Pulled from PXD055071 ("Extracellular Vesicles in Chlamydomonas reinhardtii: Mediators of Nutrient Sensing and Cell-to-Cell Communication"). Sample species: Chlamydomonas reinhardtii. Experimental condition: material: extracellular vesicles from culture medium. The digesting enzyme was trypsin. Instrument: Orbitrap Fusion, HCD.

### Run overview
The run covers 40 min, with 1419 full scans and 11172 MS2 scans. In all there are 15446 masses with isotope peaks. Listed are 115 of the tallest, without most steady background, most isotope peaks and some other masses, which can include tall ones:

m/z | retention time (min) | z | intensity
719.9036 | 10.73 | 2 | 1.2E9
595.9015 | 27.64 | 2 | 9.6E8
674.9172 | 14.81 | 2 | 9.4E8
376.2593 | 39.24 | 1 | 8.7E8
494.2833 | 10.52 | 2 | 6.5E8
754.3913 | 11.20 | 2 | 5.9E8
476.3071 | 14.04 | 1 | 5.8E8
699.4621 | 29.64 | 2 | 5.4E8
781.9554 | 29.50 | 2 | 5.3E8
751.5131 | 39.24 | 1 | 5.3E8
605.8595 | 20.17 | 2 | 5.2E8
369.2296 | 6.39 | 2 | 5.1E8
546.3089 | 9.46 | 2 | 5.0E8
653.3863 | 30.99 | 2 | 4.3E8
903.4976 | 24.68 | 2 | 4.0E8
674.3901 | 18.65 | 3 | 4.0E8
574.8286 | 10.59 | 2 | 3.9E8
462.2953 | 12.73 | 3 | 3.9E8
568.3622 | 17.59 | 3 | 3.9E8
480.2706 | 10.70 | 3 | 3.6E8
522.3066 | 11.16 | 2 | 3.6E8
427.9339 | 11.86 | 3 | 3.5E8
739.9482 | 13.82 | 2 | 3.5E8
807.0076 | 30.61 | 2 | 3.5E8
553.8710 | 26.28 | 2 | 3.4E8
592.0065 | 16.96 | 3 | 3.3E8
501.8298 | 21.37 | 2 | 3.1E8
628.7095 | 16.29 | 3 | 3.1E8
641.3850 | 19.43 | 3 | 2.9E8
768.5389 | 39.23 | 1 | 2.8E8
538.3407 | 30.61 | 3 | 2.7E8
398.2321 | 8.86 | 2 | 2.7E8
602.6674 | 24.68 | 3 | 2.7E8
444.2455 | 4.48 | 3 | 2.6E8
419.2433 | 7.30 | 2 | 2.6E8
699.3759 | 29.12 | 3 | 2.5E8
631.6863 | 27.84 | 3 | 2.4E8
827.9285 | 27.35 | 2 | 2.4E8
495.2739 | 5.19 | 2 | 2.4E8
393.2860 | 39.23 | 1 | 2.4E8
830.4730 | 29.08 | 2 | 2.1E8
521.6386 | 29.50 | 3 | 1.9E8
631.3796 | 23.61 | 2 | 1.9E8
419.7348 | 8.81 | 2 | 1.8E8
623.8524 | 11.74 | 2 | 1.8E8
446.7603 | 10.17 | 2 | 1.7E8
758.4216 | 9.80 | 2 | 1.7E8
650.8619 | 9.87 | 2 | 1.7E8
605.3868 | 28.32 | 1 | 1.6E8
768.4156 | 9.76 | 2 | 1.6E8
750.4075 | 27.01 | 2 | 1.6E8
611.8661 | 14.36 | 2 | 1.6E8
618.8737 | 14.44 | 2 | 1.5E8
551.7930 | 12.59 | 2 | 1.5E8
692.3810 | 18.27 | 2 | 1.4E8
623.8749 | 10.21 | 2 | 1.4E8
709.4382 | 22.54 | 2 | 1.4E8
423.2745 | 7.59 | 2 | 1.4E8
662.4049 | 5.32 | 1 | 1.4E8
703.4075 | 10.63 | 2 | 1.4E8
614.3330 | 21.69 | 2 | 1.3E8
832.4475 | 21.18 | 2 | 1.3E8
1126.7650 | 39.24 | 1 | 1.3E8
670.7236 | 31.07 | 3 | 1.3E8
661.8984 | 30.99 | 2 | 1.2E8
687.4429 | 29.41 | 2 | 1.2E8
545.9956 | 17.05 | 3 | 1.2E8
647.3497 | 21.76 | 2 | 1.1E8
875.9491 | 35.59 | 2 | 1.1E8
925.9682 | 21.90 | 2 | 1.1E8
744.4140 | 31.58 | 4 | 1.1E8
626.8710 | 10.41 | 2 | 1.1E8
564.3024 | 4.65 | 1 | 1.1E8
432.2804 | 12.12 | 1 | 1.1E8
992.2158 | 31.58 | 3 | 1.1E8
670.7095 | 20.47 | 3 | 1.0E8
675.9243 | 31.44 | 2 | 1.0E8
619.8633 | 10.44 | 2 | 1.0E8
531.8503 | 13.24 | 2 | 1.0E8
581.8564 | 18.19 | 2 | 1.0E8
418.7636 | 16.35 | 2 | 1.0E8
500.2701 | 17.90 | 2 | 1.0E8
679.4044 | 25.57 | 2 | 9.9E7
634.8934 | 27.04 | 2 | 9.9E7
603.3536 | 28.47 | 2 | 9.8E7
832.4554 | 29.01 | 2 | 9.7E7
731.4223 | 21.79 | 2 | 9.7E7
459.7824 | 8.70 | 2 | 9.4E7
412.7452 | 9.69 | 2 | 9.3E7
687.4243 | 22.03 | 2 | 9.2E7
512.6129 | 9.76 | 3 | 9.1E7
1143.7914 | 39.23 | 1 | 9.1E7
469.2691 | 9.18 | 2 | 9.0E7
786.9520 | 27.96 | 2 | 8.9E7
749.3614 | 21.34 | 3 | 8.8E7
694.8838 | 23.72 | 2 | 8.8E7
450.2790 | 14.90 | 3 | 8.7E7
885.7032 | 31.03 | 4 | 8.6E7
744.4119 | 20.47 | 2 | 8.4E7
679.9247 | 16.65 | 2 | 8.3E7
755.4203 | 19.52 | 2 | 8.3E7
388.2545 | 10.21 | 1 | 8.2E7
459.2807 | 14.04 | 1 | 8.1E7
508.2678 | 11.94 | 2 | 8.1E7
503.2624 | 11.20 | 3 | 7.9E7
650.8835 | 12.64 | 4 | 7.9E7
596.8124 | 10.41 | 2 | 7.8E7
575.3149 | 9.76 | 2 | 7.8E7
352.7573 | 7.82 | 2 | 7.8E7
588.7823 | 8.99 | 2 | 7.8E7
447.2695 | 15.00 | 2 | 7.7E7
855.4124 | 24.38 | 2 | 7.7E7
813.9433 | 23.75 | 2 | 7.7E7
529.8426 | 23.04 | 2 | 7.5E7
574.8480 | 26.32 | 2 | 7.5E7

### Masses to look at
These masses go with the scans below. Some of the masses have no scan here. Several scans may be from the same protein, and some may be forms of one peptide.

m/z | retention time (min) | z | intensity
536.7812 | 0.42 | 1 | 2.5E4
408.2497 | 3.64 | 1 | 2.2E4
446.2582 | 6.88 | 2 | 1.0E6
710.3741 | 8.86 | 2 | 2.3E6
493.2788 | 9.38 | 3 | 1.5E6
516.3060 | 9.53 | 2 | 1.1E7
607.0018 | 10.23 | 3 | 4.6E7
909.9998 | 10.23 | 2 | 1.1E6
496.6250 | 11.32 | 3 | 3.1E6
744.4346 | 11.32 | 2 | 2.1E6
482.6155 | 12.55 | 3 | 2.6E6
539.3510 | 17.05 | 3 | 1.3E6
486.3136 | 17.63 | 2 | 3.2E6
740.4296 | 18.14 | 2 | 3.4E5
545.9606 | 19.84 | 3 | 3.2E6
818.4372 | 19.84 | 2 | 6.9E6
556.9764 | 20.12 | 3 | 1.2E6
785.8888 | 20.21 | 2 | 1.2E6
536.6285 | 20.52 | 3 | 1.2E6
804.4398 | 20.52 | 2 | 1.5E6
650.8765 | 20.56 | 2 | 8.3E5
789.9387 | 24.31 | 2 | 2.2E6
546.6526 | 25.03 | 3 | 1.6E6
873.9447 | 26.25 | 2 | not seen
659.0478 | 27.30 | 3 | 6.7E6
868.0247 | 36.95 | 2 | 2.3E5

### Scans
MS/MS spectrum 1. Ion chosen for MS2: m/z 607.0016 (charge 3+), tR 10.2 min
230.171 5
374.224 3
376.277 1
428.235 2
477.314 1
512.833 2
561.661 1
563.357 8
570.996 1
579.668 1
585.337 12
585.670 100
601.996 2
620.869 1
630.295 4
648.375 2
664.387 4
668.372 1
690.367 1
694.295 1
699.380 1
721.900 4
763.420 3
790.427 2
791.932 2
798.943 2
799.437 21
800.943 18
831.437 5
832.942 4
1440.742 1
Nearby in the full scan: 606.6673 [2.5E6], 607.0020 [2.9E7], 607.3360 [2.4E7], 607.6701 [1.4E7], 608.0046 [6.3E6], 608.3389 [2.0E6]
First choice: [+229.1629]-M[+15.9949]DSDTAGYK[+229.1629]K[+229.1629], 90%
Source protein: Elongation factor Tu, chloroplastic (CHLRE_12g498600v5, A0A2K3D3E1)
Peak annotations:
585.670 → precursor-CH4SO^3+
563.357 → y6^2+
230.171 → cleaved tag
630.295 → b4-CH4SO
664.387 → y8^2+
721.900 → y9^2+
428.235 → b2-CH4SO
512.833 → y5^2+
376.277 → y1
620.869 → y7^2+
694.295 → b4
477.314 → y4^2+

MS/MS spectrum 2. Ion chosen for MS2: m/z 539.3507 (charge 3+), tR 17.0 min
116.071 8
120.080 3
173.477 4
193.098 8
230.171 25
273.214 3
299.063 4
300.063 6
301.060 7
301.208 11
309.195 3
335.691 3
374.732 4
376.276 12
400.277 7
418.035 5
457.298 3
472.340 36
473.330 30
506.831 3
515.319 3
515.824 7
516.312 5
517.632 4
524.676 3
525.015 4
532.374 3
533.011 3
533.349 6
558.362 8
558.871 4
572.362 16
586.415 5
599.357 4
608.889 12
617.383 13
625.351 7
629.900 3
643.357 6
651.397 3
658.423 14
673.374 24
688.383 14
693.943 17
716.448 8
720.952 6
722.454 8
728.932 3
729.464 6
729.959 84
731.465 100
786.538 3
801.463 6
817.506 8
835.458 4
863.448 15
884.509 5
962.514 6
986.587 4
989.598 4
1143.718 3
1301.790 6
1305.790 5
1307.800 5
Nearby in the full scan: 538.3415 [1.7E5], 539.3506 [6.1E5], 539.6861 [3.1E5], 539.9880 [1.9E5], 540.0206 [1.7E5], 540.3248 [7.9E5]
First choice: [+229.1629]-AVGTDK[+229.1629]LPK[+229.1629], 99%
Source protein: Superoxide dismutase [Mn], mitochondrial (SODA, Q42684)
Peak annotations:
472.340 → y4^2+
473.330 → y2
230.171 → cleaved tag
673.374 → b5
572.362 → b7^2+
658.423 → y8^2+
376.276 → y1
608.889 → y7^2+
301.208 → b1
400.277 → b2
515.824 → b6^2+
533.349 → precursor-H2O^3+
586.415 → y3
457.298 → b3
273.214 → a1
1143.718 → b7

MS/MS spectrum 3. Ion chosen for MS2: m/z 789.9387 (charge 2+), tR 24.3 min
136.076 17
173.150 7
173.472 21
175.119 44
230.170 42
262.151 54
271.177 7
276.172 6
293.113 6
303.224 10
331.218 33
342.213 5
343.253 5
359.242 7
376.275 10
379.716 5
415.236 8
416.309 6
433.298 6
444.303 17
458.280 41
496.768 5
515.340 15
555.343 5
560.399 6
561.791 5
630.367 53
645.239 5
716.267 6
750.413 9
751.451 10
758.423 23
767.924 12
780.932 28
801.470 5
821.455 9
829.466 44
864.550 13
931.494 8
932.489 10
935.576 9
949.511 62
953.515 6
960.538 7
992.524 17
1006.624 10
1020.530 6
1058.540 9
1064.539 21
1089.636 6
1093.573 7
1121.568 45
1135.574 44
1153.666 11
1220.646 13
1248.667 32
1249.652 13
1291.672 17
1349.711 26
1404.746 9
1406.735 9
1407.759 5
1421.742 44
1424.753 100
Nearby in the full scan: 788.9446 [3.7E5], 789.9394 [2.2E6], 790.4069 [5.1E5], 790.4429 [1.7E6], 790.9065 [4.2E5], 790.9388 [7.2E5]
First choice: [+229.1629]-TIADQAYEVALR, 99%
Source protein: AAA+ ATPase domain-containing protein (CHLRE_17g720050v5, A8J6C7)
Peak annotations:
949.511 → y8
630.367 → b4
1121.568 → b8
1135.574 → y10
829.466 → b6
175.119 → y1
230.170 → cleaved tag
331.218 → b1
1248.667 → y11
780.932 → precursor-H2O^2+
758.423 → b5
1064.539 → y9
1291.672 → b10
136.076 → immonium Y
444.303 → b2
992.524 → b7
515.340 → b3
1220.646 → b9
932.489 → y8-NH3
303.224 → a1
750.413 → y6
1404.746 → b11
821.455 → y7
931.494 → y8-H2O
359.242 → y3
271.177 → y2-NH3
1093.573 → a8
293.113 → internal-YE
416.309 → a2
342.213 → y3-NH3
801.470 → a6

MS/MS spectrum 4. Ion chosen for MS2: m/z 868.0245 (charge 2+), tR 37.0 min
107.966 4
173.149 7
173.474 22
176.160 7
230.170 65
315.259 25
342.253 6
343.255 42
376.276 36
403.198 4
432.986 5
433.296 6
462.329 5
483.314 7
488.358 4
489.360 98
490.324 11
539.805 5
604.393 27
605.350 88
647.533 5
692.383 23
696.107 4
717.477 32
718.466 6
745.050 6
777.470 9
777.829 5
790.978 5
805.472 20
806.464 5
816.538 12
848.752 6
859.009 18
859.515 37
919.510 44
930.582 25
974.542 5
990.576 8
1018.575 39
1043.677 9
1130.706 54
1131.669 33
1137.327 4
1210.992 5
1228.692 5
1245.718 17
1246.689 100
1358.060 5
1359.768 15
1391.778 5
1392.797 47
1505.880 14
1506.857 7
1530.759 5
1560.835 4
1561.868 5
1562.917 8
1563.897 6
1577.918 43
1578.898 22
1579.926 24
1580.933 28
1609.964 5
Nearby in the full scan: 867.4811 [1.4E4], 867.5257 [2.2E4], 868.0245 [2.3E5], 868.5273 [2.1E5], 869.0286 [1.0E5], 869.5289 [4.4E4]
First choice: [+229.1629]-IFDSLNVLDLK[+229.1629], 99%
Source protein: prolycopene isomerase (CHLRE_16g651923v5, A0A2K3CSZ6)
Peak annotations:
1246.689 → b9
489.360 → y2
605.350 → b3
230.170 → cleaved tag
1130.706 → y8
1392.797 → y10
919.510 → b6
343.255 → b1
1018.575 → b7
859.515 → precursor-NH3^2+
376.276 → y1
1131.669 → b8
717.477 → y4
604.393 → y3
930.582 → y6
315.259 → a1
692.383 → b4
805.472 → b5
859.009 → precursor-H2O^2+
1245.718 → y9
1359.768 → b10
816.538 → y5
490.324 → b2
777.470 → a5
1043.677 → y7
462.329 → a2
1228.692 → b9-H2O

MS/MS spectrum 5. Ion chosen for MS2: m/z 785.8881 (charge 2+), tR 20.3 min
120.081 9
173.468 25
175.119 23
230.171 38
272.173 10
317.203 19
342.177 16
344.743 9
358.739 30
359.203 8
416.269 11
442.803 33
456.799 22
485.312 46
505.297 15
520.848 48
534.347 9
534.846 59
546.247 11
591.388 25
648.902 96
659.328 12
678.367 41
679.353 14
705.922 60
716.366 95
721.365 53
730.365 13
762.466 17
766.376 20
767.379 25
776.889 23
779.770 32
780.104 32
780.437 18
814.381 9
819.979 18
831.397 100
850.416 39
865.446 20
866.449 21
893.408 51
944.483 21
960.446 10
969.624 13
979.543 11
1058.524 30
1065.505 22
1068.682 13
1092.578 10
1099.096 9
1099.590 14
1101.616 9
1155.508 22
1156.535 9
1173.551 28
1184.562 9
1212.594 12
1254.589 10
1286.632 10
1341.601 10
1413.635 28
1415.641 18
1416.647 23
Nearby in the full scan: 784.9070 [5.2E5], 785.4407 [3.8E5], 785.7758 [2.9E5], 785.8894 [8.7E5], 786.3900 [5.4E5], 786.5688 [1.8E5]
First choice: [+229.1629]-SVFDGDTNFPSR, 99%
Source protein: Protein kinase domain-containing protein (CHLRE_03g176400v5, A0A2K3DXF0)
Peak annotations:
721.365 → y6
893.408 → y8
678.367 → b4
850.416 → b6
230.171 → cleaved tag
776.889 → precursor-H2O^2+
175.119 → y1
1155.508 → y10
1065.505 → b8
317.203 → b1
342.177 → y3-NH3
416.269 → b2
1254.589 → y11
120.081 → immonium F
359.203 → y3
Apparently also in the isolation window: [+229.1629]-K[+229.1629]EPVGVIDNIDGSSPNVR, 3+, precursor 785.44. Ions: y7 716.366, y8 831.397, y9 944.483, y10 1058.524, b6 1068.682, y11 1173.551, y12 1286.632

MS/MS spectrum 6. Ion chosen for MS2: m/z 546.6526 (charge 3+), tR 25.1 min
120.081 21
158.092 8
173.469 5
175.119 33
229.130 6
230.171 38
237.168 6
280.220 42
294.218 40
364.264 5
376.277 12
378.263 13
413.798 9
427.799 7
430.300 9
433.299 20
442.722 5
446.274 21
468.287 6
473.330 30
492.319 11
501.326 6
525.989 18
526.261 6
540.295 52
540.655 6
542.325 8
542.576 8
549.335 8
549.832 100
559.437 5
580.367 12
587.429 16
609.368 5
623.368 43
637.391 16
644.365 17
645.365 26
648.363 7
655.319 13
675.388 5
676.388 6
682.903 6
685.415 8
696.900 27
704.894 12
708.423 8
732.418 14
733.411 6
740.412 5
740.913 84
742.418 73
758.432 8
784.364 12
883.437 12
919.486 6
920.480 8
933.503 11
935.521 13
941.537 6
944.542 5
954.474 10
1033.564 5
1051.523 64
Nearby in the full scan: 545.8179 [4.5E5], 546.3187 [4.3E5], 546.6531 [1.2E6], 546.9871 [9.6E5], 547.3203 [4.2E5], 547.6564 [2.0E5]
First choice: [+229.1629]-K[+229.1629]PAVEDFFAR, 99%
Source protein: Aldehyde dehydrogenase domain-containing protein (CHLRE_12g520350v5, A8J5Z8)
Peak annotations:
549.832 → b6^2+
1051.523 → y9
540.295 → y4
623.368 → b7^2+
294.218 → b1^2+
230.171 → cleaved tag
175.119 → y1
696.900 → b8^2+
120.081 → immonium F
587.429 → b1
732.418 → b9^2+
655.319 → y5
378.263 → b3^2+
883.437 → y7
784.364 → y6
492.319 → b5^2+
954.474 → y8
158.092 → y1-NH3
427.799 → b4^2+
229.130 → y2-NH3
526.261 → y9^2+
540.655 → precursor-H2O^3+
559.437 → a1

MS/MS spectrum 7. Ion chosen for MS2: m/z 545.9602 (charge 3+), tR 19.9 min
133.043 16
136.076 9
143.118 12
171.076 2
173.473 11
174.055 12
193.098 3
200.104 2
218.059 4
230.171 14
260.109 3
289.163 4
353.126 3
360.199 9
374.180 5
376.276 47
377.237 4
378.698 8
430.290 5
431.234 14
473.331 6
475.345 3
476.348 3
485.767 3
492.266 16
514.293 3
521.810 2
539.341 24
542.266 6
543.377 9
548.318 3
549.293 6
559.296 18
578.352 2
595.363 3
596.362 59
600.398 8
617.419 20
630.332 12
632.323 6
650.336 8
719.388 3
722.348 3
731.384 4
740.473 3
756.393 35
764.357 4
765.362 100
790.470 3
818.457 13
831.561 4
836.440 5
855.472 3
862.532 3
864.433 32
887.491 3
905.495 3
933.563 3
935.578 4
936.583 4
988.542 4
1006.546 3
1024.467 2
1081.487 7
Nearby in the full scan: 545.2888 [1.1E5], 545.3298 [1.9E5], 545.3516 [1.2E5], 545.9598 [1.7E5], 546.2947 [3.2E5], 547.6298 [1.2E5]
First choice: [+229.1629]-VTLGW[+31.9898]STAQAAGGR, 90%
Source protein: Pherophorin-C6 protein (Q3HTK1)
Peak annotations:
559.296 → y6
431.234 → y5
230.171 → cleaved tag
818.457 → b5
630.332 → y7
543.377 → b3
360.199 → y4
600.398 → b4
542.266 → y6-NH3
430.290 → b2
731.384 → y8
988.542 → b7-H2O
289.163 → y3
905.495 → b6
1006.546 → b7
790.470 → a5
887.491 → b6-H2O

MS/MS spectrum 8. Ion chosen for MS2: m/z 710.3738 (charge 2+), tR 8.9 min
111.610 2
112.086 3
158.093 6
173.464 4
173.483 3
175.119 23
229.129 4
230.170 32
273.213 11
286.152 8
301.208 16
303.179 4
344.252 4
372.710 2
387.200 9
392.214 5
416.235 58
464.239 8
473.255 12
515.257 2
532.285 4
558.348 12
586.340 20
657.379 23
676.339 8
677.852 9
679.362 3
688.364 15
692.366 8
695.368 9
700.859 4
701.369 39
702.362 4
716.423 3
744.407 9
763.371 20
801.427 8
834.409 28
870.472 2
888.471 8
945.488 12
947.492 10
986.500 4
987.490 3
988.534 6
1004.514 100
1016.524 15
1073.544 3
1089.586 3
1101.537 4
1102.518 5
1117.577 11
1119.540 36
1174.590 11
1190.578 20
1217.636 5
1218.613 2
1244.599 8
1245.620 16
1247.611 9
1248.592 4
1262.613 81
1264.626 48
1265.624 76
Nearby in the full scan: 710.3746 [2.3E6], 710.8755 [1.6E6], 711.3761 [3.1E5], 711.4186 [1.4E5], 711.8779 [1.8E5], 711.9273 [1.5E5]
First choice: [+229.1629]-ADGLASGSGATGAR, 99%
Source protein: Protein kinase domain-containing protein (CHLRE_03g176400v5, A0A2K3DXF0)
Peak annotations:
1004.514 → y12
416.235 → b2
701.369 → precursor-H2O^2+
1119.540 → y13
230.170 → cleaved tag
834.409 → y10
657.379 → b5
175.119 → y1
586.340 → b4
763.371 → y9
1245.620 → b13
301.208 → b1
1016.524 → b10
945.488 → b9
558.348 → a4
473.255 → b3
1117.577 → b11
273.213 → a1
1174.590 → b12
947.492 → y11
387.200 → y4-NH3
744.407 → b6
888.471 → b8
676.339 → y8
801.427 → b7
286.152 → y3-NH3
158.093 → y1-NH3
988.534 → a10
1217.636 → a13
1102.518 → y13-NH3
229.129 → y2-NH3
303.179 → y3
986.500 → y12-H2O
1101.537 → y13-H2O
532.285 → y6
112.086 → immonium R-NH3
987.490 → y12-NH3
515.257 → y6-NH3

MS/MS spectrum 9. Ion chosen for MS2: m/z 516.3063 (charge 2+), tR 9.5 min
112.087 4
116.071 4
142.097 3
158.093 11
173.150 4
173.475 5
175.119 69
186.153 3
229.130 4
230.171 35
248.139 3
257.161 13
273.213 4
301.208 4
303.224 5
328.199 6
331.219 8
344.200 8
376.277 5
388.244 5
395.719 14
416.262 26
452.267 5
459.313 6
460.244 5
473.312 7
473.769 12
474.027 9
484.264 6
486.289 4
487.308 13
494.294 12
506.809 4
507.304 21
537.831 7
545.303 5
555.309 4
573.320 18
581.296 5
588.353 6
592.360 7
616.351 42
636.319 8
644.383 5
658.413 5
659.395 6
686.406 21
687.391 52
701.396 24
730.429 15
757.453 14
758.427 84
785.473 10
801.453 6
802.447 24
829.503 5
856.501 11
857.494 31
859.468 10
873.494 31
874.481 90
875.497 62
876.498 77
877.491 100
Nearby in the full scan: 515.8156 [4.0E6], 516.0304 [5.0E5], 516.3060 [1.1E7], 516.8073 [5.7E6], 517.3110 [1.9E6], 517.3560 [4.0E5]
First choice: [+229.1629]-TGVEAAVR, 99%
Source protein: ADP-ribosylglycohydrolase (CHLRE_11g477950v5, A0A2K3D8I0)
Peak annotations:
758.427 → b6
175.119 → y1
687.391 → b5
616.351 → b4
230.171 → cleaved tag
857.494 → b7
416.262 → y4
701.396 → y7
507.304 → precursor-H2O^2+
730.429 → a6
487.308 → b3
257.161 → y2-NH3
158.093 → y1-NH3
331.219 → b1
659.395 → a5
588.353 → a4
459.313 → a3
328.199 → y3-NH3
545.303 → y5
829.503 → a7
303.224 → a1
388.244 → b2
112.087 → immonium R-NH3

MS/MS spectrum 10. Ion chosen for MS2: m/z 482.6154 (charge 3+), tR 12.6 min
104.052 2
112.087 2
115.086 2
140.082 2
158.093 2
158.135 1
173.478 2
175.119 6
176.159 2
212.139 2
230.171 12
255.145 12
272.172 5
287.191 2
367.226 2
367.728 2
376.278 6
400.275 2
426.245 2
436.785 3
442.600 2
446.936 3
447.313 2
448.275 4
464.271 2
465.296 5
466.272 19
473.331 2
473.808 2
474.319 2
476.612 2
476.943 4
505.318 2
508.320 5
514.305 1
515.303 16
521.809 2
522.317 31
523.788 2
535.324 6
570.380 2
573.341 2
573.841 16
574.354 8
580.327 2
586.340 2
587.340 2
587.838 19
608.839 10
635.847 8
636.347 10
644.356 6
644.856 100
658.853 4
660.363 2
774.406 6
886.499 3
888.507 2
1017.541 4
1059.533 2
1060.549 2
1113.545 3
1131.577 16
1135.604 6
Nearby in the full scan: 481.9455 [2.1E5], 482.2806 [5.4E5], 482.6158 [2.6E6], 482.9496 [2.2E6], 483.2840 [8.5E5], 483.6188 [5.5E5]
First choice: [+229.1629]-GLDK[+229.1629]GNMPR, 99%
Source protein: Elongation factor Tu, chloroplastic (CHLRE_12g498600v5, A0A2K3D3E1)
Peak annotations:
522.317 → b6^2+
466.272 → y6^2+
587.838 → b7^2+
515.303 → b3
255.145 → y2-NH3
230.171 → cleaved tag
175.119 → y1
644.356 → internal-DK[+229.1629]GN
465.296 → b5^2+
272.172 → y2
476.943 → precursor-NH3^3+
436.785 → b4^2+
158.093 → y1-NH3
476.612 → precursor-H2O^3+
112.087 → immonium R-NH3
580.327 → y8^2+
104.052 → immonium M
523.788 → y7^2+
400.275 → b2
287.191 → b1

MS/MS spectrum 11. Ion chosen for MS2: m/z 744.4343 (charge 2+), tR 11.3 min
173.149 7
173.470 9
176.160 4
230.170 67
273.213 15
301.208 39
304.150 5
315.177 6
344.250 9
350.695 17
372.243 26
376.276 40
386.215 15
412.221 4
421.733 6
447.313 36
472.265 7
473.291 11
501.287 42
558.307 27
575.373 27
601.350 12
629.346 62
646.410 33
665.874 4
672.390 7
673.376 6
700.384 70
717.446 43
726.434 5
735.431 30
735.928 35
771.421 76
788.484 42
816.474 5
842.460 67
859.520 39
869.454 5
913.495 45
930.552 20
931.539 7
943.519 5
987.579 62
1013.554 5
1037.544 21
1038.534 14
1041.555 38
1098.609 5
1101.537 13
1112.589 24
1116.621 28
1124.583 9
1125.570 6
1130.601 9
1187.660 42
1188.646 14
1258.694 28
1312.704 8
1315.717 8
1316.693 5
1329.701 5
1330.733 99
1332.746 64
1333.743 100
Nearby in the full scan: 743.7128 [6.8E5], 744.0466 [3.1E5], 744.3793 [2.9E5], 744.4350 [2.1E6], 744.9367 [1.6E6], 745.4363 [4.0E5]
First choice: [+229.1629]-AAEGAAAAAQAK[+229.1629], 99%
Source protein: ADP-ribosylglycohydrolase (CHLRE_11g477950v5, A0A2K3D8I0)
Peak annotations:
771.421 → b7
700.384 → b6
842.460 → b8
230.170 → cleaved tag
629.346 → b5
987.579 → y9
913.495 → b9
717.446 → y5
788.484 → y6
1187.660 → y11
501.287 → b3
376.276 → y1
301.208 → b1
859.520 → y7
1041.555 → b10
447.313 → y2
735.928 → precursor-H2O^2+ isotope
646.410 → y4
735.431 → precursor-H2O^2+
1116.621 → y10
575.373 → y3
558.307 → b4
372.243 → b2
1112.589 → b11
930.552 → y8
273.213 → a1
601.350 → a5
473.291 → a3
344.250 → a2
672.390 → a6
1013.554 → a10
1098.609 → y10-H2O

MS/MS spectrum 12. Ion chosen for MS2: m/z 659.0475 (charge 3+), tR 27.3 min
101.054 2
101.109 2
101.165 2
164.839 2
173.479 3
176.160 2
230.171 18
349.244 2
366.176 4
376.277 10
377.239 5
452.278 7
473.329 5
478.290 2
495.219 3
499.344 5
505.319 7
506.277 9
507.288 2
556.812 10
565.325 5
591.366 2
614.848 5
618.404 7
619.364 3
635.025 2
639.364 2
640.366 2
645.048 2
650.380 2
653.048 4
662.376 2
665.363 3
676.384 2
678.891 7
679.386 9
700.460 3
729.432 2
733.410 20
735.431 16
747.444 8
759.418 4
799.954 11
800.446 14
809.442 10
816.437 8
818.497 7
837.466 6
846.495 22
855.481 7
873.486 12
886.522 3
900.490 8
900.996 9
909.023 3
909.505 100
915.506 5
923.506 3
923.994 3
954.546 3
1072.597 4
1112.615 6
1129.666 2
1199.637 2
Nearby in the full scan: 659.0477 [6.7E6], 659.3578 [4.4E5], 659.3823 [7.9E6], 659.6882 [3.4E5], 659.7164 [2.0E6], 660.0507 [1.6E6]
First choice: [+229.1629]-FELGGIPERELEK[+229.1629], 99%
Source protein: Elongation factor Tu, chloroplastic (CHLRE_12g498600v5, A0A2K3D3E1)
Peak annotations:
846.495 → b6
733.410 → b5
230.171 → cleaved tag
735.431 → y11^2+
799.954 → y12^2+
556.812 → y7-NH3^2+
376.277 → y1
506.277 → b2
747.444 → y4
452.278 → y5^2+
505.319 → y2
618.404 → y3
678.891 → y10^2+
818.497 → a6
1112.615 → y7-NH3
614.848 → b9^2+
377.239 → b1
565.325 → y7^2+
1072.597 → b8
653.048 → precursor-H2O^3+
886.522 → y5-NH3
619.364 → b3
650.380 → y9^2+
676.384 → b4
729.432 → y4-H2O
349.244 → a1
478.290 → a2
591.366 → a3

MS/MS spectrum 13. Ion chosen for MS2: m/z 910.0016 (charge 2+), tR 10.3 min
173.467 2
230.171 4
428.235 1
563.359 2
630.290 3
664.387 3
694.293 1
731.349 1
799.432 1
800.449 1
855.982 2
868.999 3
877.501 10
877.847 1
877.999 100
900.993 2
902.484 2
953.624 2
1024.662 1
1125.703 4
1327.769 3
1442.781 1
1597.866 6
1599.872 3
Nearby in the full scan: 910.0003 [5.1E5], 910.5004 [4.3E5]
The same neutral mass as scan 1, in a different charge state and at about the same time. Recurring here: scan 1's b4, y6^2+ and y8^2+.
First choice: [+229.1629]-M[+15.9949]DSDTAGYK[+229.1629]K[+229.1629], 90%
Source protein: Elongation factor Tu, chloroplastic (CHLRE_12g498600v5, A0A2K3D3E1)
Peak annotations:
877.999 → precursor-CH4SO^2+
1125.703 → y6
230.171 → cleaved tag
1327.769 → y8
664.387 → y8^2+
900.993 → precursor-H2O^2+
953.624 → y4
563.359 → y6^2+
1024.662 → y5
1442.781 → y9
731.349 → b5-CH4SO
428.235 → b2-CH4SO
694.293 → b4

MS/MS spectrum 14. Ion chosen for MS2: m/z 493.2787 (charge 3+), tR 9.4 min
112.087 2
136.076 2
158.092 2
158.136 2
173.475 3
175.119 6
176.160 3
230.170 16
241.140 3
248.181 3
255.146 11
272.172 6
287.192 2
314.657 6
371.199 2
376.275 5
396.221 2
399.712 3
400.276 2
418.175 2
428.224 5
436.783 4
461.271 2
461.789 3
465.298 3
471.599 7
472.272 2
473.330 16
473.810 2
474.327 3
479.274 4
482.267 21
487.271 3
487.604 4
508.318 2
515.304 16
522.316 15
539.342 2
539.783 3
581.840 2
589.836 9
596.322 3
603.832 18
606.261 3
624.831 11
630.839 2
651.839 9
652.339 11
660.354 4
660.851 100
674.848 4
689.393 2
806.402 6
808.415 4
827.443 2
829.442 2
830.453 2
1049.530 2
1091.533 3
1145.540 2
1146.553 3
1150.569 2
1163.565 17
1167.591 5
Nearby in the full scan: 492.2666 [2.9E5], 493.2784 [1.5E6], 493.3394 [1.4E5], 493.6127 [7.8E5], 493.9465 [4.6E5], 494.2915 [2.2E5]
Compared with scan 10, this peptide measures about 31.99 Da heavier. The peaks in common include scan 10's b1, b2, b3, b4^2+, b5^2+, b6^2+, y1 and y2. Moved by the same mass, divided by the ion's charge: scan 10's b7^2+ to 603.832, y6^2+ to 482.267, y7^2+ to 539.783, y8^2+ to 596.322.
First choice: [+229.1629]-GLDK[+229.1629]GNM[+31.9898]PR, 90%
Source protein: Elongation factor Tu, chloroplastic (CHLRE_12g498600v5, A0A2K3D3E1)
Peak annotations:
482.267 → y6^2+
603.832 → b7^2+
230.170 → cleaved tag
515.304 → b3
522.316 → b6^2+
255.146 → y2-NH3
175.119 → y1
272.172 → y2
487.604 → precursor-NH3^3+
436.783 → b4^2+
487.271 → precursor-H2O^3+
465.298 → b5^2+
596.322 → y8^2+
539.783 → y7^2+
112.087 → immonium R-NH3
158.092 → y1-NH3
400.276 → b2
287.192 → b1
418.175 → y3-NH3

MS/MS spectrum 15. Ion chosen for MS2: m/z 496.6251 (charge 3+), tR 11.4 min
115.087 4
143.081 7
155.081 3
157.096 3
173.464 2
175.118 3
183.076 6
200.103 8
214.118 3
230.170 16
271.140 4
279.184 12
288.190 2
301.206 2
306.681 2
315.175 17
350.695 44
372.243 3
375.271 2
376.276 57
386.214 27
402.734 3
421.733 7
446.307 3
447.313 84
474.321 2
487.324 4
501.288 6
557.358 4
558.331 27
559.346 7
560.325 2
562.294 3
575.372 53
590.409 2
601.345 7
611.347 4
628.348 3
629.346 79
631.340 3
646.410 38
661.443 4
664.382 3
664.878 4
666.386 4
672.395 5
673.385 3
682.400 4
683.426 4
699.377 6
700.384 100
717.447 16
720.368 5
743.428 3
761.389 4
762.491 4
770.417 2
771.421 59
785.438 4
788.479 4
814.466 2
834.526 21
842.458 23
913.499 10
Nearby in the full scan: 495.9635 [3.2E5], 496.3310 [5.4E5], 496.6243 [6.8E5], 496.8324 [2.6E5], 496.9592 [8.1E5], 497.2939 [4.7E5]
The same neutral mass as scan 11, in a different charge state and at about the same time. Shared peaks include scan 11's b8, b9, y1, y2, y3, y4, y5 and y6.
First choice: [+229.1629]-AAEGAAAAAQAK[+229.1629], 99%
Source protein: ADP-ribosylglycohydrolase (CHLRE_11g477950v5, A0A2K3D8I0)
Peak annotations:
700.384 → b6
447.313 → y2
629.346 → b5
771.421 → b7
376.276 → y1
575.372 → y3
646.410 → y4
842.458 → b8
717.447 → y5
230.170 → cleaved tag
913.499 → b9
200.103 → internal-AQ
143.081 → internal-AA
501.288 → b3
115.087 → internal-AA-CO
788.479 → y6
557.358 → y3-H2O
271.140 → internal-AAQ
743.428 → a7
214.118 → internal-AAA
372.243 → b2
288.190 → y3^2+
301.206 → b1
814.466 → a8

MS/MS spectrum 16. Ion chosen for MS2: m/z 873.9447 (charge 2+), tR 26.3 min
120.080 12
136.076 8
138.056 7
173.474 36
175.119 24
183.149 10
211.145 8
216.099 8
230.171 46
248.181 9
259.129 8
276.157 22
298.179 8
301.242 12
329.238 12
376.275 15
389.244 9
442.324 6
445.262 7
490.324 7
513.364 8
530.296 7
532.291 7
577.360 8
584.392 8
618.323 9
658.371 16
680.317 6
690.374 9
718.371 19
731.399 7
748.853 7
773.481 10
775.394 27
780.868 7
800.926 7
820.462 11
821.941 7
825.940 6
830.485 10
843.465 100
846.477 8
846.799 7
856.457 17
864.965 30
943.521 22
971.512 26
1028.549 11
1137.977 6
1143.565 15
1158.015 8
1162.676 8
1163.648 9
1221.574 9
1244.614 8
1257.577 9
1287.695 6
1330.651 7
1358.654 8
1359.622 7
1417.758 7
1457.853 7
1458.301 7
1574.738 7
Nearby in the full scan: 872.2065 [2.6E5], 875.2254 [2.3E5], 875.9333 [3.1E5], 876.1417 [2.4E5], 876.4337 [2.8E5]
First choice: unassigned

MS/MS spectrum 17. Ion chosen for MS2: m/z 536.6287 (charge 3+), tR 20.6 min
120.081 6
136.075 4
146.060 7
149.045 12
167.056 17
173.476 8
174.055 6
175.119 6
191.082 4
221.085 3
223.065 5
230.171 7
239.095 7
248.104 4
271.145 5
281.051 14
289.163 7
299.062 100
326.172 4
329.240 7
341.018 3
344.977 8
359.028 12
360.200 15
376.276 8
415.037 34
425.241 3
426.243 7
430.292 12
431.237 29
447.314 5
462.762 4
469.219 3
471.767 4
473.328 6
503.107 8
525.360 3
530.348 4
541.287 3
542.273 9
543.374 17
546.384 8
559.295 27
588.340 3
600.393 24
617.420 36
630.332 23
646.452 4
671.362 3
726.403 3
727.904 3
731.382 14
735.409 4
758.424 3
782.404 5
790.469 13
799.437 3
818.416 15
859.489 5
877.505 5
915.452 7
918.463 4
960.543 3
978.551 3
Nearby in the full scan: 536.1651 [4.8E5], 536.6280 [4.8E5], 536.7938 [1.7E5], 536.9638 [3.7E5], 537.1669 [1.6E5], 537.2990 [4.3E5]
Compared with scan 7, the neutral mass is about 27.99 Da lighter. Shared peaks include that scan's b3, b4, y3, y4, y5, y6, y7 and y8. Moved by the same mass: scan 7's b5 to 790.469, b6 to 877.505, b7 to 978.551.
First choice: [+229.1629]-VTLGW[+3.9949]STAQAAGGR, 90%
Source protein: Pherophorin-C6 protein (Q3HTK1)
Peak annotations:
431.237 → y5
559.295 → y6
600.393 → b4
630.332 → y7
543.374 → b3
818.416 → y9
360.200 → y4
731.382 → y8
790.469 → b5
430.292 → b2
542.273 → y6-NH3
289.163 → y3
230.171 → cleaved tag
329.240 → b1
175.119 → y1
877.505 → b6
859.489 → b6-H2O
978.551 → b7
960.543 → b7-H2O
525.360 → b3-H2O

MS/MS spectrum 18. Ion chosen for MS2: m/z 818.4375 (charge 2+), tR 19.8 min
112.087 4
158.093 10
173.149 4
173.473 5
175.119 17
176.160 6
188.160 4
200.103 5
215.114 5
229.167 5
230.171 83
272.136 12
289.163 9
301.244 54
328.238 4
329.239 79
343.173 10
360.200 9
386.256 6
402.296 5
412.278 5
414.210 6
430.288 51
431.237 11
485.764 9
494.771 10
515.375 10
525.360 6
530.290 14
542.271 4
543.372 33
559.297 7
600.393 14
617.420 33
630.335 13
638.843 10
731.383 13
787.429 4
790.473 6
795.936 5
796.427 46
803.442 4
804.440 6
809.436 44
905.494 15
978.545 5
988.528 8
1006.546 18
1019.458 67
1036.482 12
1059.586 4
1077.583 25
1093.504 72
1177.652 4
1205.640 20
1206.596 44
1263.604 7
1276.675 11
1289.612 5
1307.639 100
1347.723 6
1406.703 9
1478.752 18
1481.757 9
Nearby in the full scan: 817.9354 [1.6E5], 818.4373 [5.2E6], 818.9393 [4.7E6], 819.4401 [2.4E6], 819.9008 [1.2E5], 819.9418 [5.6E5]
The same neutral mass as scan 7, at another charge and at about the same time. The peaks in common include that scan's b6, b7, y3, y4, y5, y6, y7 and y8.
First choice: [+229.1629]-VTLGW[+31.9898]STAQAAGGR, 90%
Source protein: Pherophorin-C6 protein (Q3HTK1)
Peak annotations:
1307.639 → y13
230.171 → cleaved tag
329.239 → b1
1093.504 → y11
1019.458 → y10-NH3
301.244 → a1
430.288 → b2
809.436 → precursor-H2O^2+
1206.596 → y12
543.372 → b3
1077.583 → b8
1205.640 → b9
1006.546 → b7
175.119 → y1
905.494 → b6
600.393 → b4
731.383 → y8
630.335 → y7
1036.482 → y10
272.136 → y3-NH3
431.237 → y5
1276.675 → b10
343.173 → y4-NH3
515.375 → a3
158.093 → y1-NH3
289.163 → y3
360.200 → y4
988.528 → b7-H2O
559.297 → y6
1347.723 → b11
414.210 → y5-NH3
525.360 → b3-H2O
200.103 → internal-AQ
402.296 → a2
215.114 → y2-NH3
412.278 → b2-H2O
978.545 → a7
1177.652 → a9
112.087 → immonium R-NH3
542.271 → y6-NH3

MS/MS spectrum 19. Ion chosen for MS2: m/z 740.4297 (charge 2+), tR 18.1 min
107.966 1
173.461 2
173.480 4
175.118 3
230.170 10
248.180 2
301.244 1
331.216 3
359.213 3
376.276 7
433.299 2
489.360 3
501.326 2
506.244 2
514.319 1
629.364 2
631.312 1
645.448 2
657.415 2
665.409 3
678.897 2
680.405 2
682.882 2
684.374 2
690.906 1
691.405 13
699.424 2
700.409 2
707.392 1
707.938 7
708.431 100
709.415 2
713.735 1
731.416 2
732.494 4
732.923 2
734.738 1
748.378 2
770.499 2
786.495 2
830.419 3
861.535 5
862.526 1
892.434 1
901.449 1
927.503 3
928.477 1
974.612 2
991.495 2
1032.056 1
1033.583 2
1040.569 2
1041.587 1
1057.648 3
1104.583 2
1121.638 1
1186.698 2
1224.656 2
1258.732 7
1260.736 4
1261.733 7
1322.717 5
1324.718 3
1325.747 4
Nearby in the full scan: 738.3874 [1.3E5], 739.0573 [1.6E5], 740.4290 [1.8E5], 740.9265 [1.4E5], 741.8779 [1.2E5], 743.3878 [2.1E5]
First choice: [+229.1629]-EM[+15.9949]IESGVIK[+229.1629], 99%
Source protein: ATP synthase subunit beta, mitochondrial (ATP2, P38482)
Peak annotations:
708.431 → precursor-CH4SO^2+
230.170 → cleaved tag
376.276 → y1
861.535 → y6
732.494 → y5
927.503 → b7-CH4SO
331.216 → a1
359.213 → b1
489.360 → y2
1057.648 → y8-CH4SO
731.416 → precursor-H2O^2+
991.495 → b7
748.378 → b4
974.612 → y7
645.448 → y4
1104.583 → b8
506.244 → b2
684.374 → b4-CH4SO
1121.638 → y8
892.434 → b6

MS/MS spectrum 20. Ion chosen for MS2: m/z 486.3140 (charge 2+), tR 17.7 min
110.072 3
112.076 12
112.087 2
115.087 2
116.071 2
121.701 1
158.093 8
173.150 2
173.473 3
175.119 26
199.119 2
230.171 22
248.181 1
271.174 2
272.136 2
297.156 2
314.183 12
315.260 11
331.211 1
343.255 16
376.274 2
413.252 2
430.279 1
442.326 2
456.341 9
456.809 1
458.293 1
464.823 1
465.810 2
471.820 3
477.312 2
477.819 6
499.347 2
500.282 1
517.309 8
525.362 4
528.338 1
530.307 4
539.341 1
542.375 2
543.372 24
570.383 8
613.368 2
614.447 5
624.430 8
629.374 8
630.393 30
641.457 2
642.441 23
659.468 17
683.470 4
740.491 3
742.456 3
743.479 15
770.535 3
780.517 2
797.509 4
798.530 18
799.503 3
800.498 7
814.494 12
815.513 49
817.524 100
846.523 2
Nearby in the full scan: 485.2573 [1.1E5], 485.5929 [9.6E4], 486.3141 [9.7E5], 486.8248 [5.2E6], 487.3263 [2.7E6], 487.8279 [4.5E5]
First choice: [+229.1629]-IVGALGGR, 99%
Source protein: AAA+ ATPase domain-containing protein (CHLRE_17g720050v5, A8J6C7)
Peak annotations:
175.119 → y1
230.171 → cleaved tag
343.255 → b1
315.260 → a1
158.093 → y1-NH3
629.374 → y7
570.383 → b4
797.509 → b7
683.470 → b5
530.307 → y6
740.491 → b6
272.136 → y3-NH3
442.326 → b2
112.087 → immonium R-NH3
499.347 → b3
477.312 → precursor-H2O^2+

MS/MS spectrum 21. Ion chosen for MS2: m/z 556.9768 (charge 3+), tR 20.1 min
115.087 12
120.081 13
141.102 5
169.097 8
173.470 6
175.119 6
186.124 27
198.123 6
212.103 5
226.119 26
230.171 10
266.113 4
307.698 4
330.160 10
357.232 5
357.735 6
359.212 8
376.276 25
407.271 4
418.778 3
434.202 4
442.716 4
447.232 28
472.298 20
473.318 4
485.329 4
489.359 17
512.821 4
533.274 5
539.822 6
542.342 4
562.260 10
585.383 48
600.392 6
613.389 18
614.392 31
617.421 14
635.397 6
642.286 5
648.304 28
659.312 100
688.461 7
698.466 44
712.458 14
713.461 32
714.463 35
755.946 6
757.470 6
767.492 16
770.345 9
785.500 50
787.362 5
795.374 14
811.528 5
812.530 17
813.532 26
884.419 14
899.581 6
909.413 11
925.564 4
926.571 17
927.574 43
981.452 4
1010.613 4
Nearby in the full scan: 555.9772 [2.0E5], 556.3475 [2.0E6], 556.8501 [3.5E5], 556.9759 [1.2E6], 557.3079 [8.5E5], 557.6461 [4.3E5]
First choice: [+229.1629]-EILLSPQPDGSQR, 99%
Source protein: prolycopene isomerase (CHLRE_16g651923v5, A0A2K3CSZ6)
Peak annotations:
659.312 → y6
785.500 → b5
585.383 → b3
698.466 → b4
447.232 → y4
226.119 → internal-PQ
472.298 → b2
767.492 → b5-H2O
884.419 → y8
562.260 → y5
330.160 → y6^2+
230.171 → cleaved tag
770.345 → y7-NH3
359.212 → b1
198.123 → internal-PQ-CO
175.119 → y1
642.286 → y6-NH3
442.716 → y8^2+
434.202 → y8-NH3^2+
1010.613 → b7

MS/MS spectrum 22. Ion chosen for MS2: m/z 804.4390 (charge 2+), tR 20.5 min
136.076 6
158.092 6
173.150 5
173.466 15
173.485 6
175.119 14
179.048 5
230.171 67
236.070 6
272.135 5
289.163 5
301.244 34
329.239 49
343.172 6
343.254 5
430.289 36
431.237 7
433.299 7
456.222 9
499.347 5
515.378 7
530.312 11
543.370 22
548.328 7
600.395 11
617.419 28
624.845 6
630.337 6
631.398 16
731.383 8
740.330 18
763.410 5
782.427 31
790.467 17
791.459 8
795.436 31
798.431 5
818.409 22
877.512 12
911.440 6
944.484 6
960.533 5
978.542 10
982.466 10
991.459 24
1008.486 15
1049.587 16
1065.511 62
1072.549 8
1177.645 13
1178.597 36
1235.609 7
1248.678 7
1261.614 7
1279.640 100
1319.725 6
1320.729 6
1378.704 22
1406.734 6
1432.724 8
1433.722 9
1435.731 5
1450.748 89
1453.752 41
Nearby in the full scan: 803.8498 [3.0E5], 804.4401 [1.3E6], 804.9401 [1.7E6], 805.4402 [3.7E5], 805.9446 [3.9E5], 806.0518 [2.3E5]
Same neutral mass as scan 17, in a different charge state and at about the same time. Recurring here: that scan's b6, b7, y1, y3, y5, y7, y8 and y9.
First choice: [+229.1629]-VTLGW[+3.9949]STAQAAGGR, 90%
Source protein: Pherophorin-C6 protein (Q3HTK1)
Peak annotations:
1279.640 → y13
230.171 → cleaved tag
1065.511 → y11
329.239 → b1
430.289 → b2
1178.597 → y12
301.244 → a1
795.436 → precursor-H2O^2+
991.459 → y10-NH3
543.370 → b3
818.409 → y9
790.467 → b5
1049.587 → b8
1008.486 → y10
175.119 → y1
1177.645 → b9
877.512 → b6
600.395 → b4
978.542 → b7
731.383 → y8
431.237 → y5
1248.678 → b10
1261.614 → y13-H2O
515.378 → a3
343.172 → y4-NH3
630.337 → y7
158.092 → y1-NH3
1320.729 → b11 isotope
1319.725 → b11
272.135 → y3-NH3
289.163 → y3
960.533 → b7-H2O

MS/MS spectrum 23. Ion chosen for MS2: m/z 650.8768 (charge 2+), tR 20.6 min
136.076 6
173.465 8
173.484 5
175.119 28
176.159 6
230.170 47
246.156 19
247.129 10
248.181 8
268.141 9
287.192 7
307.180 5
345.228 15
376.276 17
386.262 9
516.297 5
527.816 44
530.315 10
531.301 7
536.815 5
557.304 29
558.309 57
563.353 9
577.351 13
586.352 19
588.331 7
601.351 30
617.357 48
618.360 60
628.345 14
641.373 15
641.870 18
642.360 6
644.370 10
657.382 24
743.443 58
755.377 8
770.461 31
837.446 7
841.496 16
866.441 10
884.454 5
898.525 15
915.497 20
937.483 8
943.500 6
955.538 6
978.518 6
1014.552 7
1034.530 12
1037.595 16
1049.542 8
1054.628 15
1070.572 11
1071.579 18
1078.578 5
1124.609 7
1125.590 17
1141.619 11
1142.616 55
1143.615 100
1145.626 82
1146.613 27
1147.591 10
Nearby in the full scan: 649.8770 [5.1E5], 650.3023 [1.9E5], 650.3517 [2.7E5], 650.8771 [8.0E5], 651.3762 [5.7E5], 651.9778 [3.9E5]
First choice: [+229.1629]-GVGDVLAGRVE, 99%
Source protein: Elongation factor Tu, chloroplastic (CHLRE_12g498600v5, A0A2K3D3E1)
Peak annotations:
743.443 → y7
558.309 → b4
230.170 → cleaved tag
527.816 → b9^2+
770.461 → b6
657.382 → b5
915.497 → y9
641.870 → precursor-H2O^2+
1037.595 → b9-NH3
841.496 → b7
898.525 → b8
1054.628 → b9
577.351 → b10^2+
644.370 → y6
247.129 → y2
530.315 → a4
386.262 → b2
1014.552 → y10
287.192 → b1
642.360 → precursor-NH3^2+

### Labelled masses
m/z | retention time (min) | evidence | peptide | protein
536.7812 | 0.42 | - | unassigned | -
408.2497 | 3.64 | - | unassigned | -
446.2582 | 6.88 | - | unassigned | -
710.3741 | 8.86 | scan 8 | [+229.1629]-ADGLASGSGATGAR | Protein kinase domain-containing protein (A0A2K3DXF0)
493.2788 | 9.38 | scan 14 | [+229.1629]-GLDK[+229.1629]GNM[+31.9898]PR | Elongation factor Tu, chloroplastic (A0A2K3D3E1)
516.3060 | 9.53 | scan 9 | [+229.1629]-TGVEAAVR | ADP-ribosylglycohydrolase (A0A2K3D8I0)
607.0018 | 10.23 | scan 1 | [+229.1629]-M[+15.9949]DSDTAGYK[+229.1629]K[+229.1629] | Elongation factor Tu, chloroplastic (A0A2K3D3E1)
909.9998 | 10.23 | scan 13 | [+229.1629]-M[+15.9949]DSDTAGYK[+229.1629]K[+229.1629] | Elongation factor Tu, chloroplastic (A0A2K3D3E1)
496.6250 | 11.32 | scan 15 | [+229.1629]-AAEGAAAAAQAK[+229.1629] | ADP-ribosylglycohydrolase (A0A2K3D8I0)
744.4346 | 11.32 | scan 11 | [+229.1629]-AAEGAAAAAQAK[+229.1629] | ADP-ribosylglycohydrolase (A0A2K3D8I0)
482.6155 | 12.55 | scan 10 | [+229.1629]-GLDK[+229.1629]GNMPR | Elongation factor Tu, chloroplastic (A0A2K3D3E1)
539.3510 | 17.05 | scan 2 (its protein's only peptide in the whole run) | [+229.1629]-AVGTDK[+229.1629]LPK[+229.1629] | SODA (rests on one peptide)
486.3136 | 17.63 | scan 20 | [+229.1629]-IVGALGGR | AAA+ ATPase domain-containing protein (A8J6C7)
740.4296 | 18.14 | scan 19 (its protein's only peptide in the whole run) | [+229.1629]-EM[+15.9949]IESGVIK[+229.1629] | ATP2 (rests on one peptide)
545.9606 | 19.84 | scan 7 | [+229.1629]-VTLGW[+31.9898]STAQAAGGR | Pherophorin-C6 protein (Q3HTK1)
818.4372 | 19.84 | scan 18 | [+229.1629]-VTLGW[+31.9898]STAQAAGGR | Pherophorin-C6 protein (Q3HTK1)
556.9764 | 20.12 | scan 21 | [+229.1629]-EILLSPQPDGSQR | prolycopene isomerase (A0A2K3CSZ6)
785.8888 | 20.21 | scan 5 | [+229.1629]-SVFDGDTNFPSR | Protein kinase domain-containing protein (A0A2K3DXF0)
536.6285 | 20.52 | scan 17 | [+229.1629]-VTLGW[+3.9949]STAQAAGGR | Pherophorin-C6 protein (Q3HTK1)
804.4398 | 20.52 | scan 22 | [+229.1629]-VTLGW[+3.9949]STAQAAGGR | Pherophorin-C6 protein (Q3HTK1)
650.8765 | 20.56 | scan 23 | [+229.1629]-GVGDVLAGRVE | Elongation factor Tu, chloroplastic (A0A2K3D3E1)
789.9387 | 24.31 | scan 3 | [+229.1629]-TIADQAYEVALR | AAA+ ATPase domain-containing protein (A8J6C7)
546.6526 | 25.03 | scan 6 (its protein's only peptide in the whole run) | [+229.1629]-K[+229.1629]PAVEDFFAR | Aldehyde dehydrogenase domain-containing protein (A8J5Z8) (rests on one peptide)
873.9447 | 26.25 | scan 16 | unassigned | -
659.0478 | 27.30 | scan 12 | [+229.1629]-FELGGIPERELEK[+229.1629] | Elongation factor Tu, chloroplastic (A0A2K3D3E1)
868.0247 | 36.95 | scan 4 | [+229.1629]-IFDSLNVLDLK[+229.1629] | prolycopene isomerase (A0A2K3CSZ6)

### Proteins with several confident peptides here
- Scans 1, 10, 12, 13, 14 and 23: 4 peptides of Elongation factor Tu, chloroplastic (CHLRE_12g498600v5, A0A2K3D3E1). These scans cover residues 68-80, 201-210, 310-320 and 371-379 of its 502 residues.
- Scans 3 and 20: 2 peptides of AAA+ ATPase domain-containing protein (CHLRE_17g720050v5, A8J6C7). These scans cover residues 529-536 and 614-625 of its 689 residues.
- Scans 4 and 21: 2 peptides of prolycopene isomerase (CHLRE_16g651923v5, A0A2K3CSZ6). These scans cover residues 225-235 and 347-359 of its 614 residues.
- Scans 5 and 8: 2 peptides of Protein kinase domain-containing protein (CHLRE_03g176400v5, A0A2K3DXF0). These scans cover residues 42-55 and 350-361 of its 774 residues.
- Scans 9, 11 and 15: 2 peptides of ADP-ribosylglycohydrolase (CHLRE_11g477950v5, A0A2K3D8I0). These scans cover residues 168-175 and 557-568 of its 1011 residues.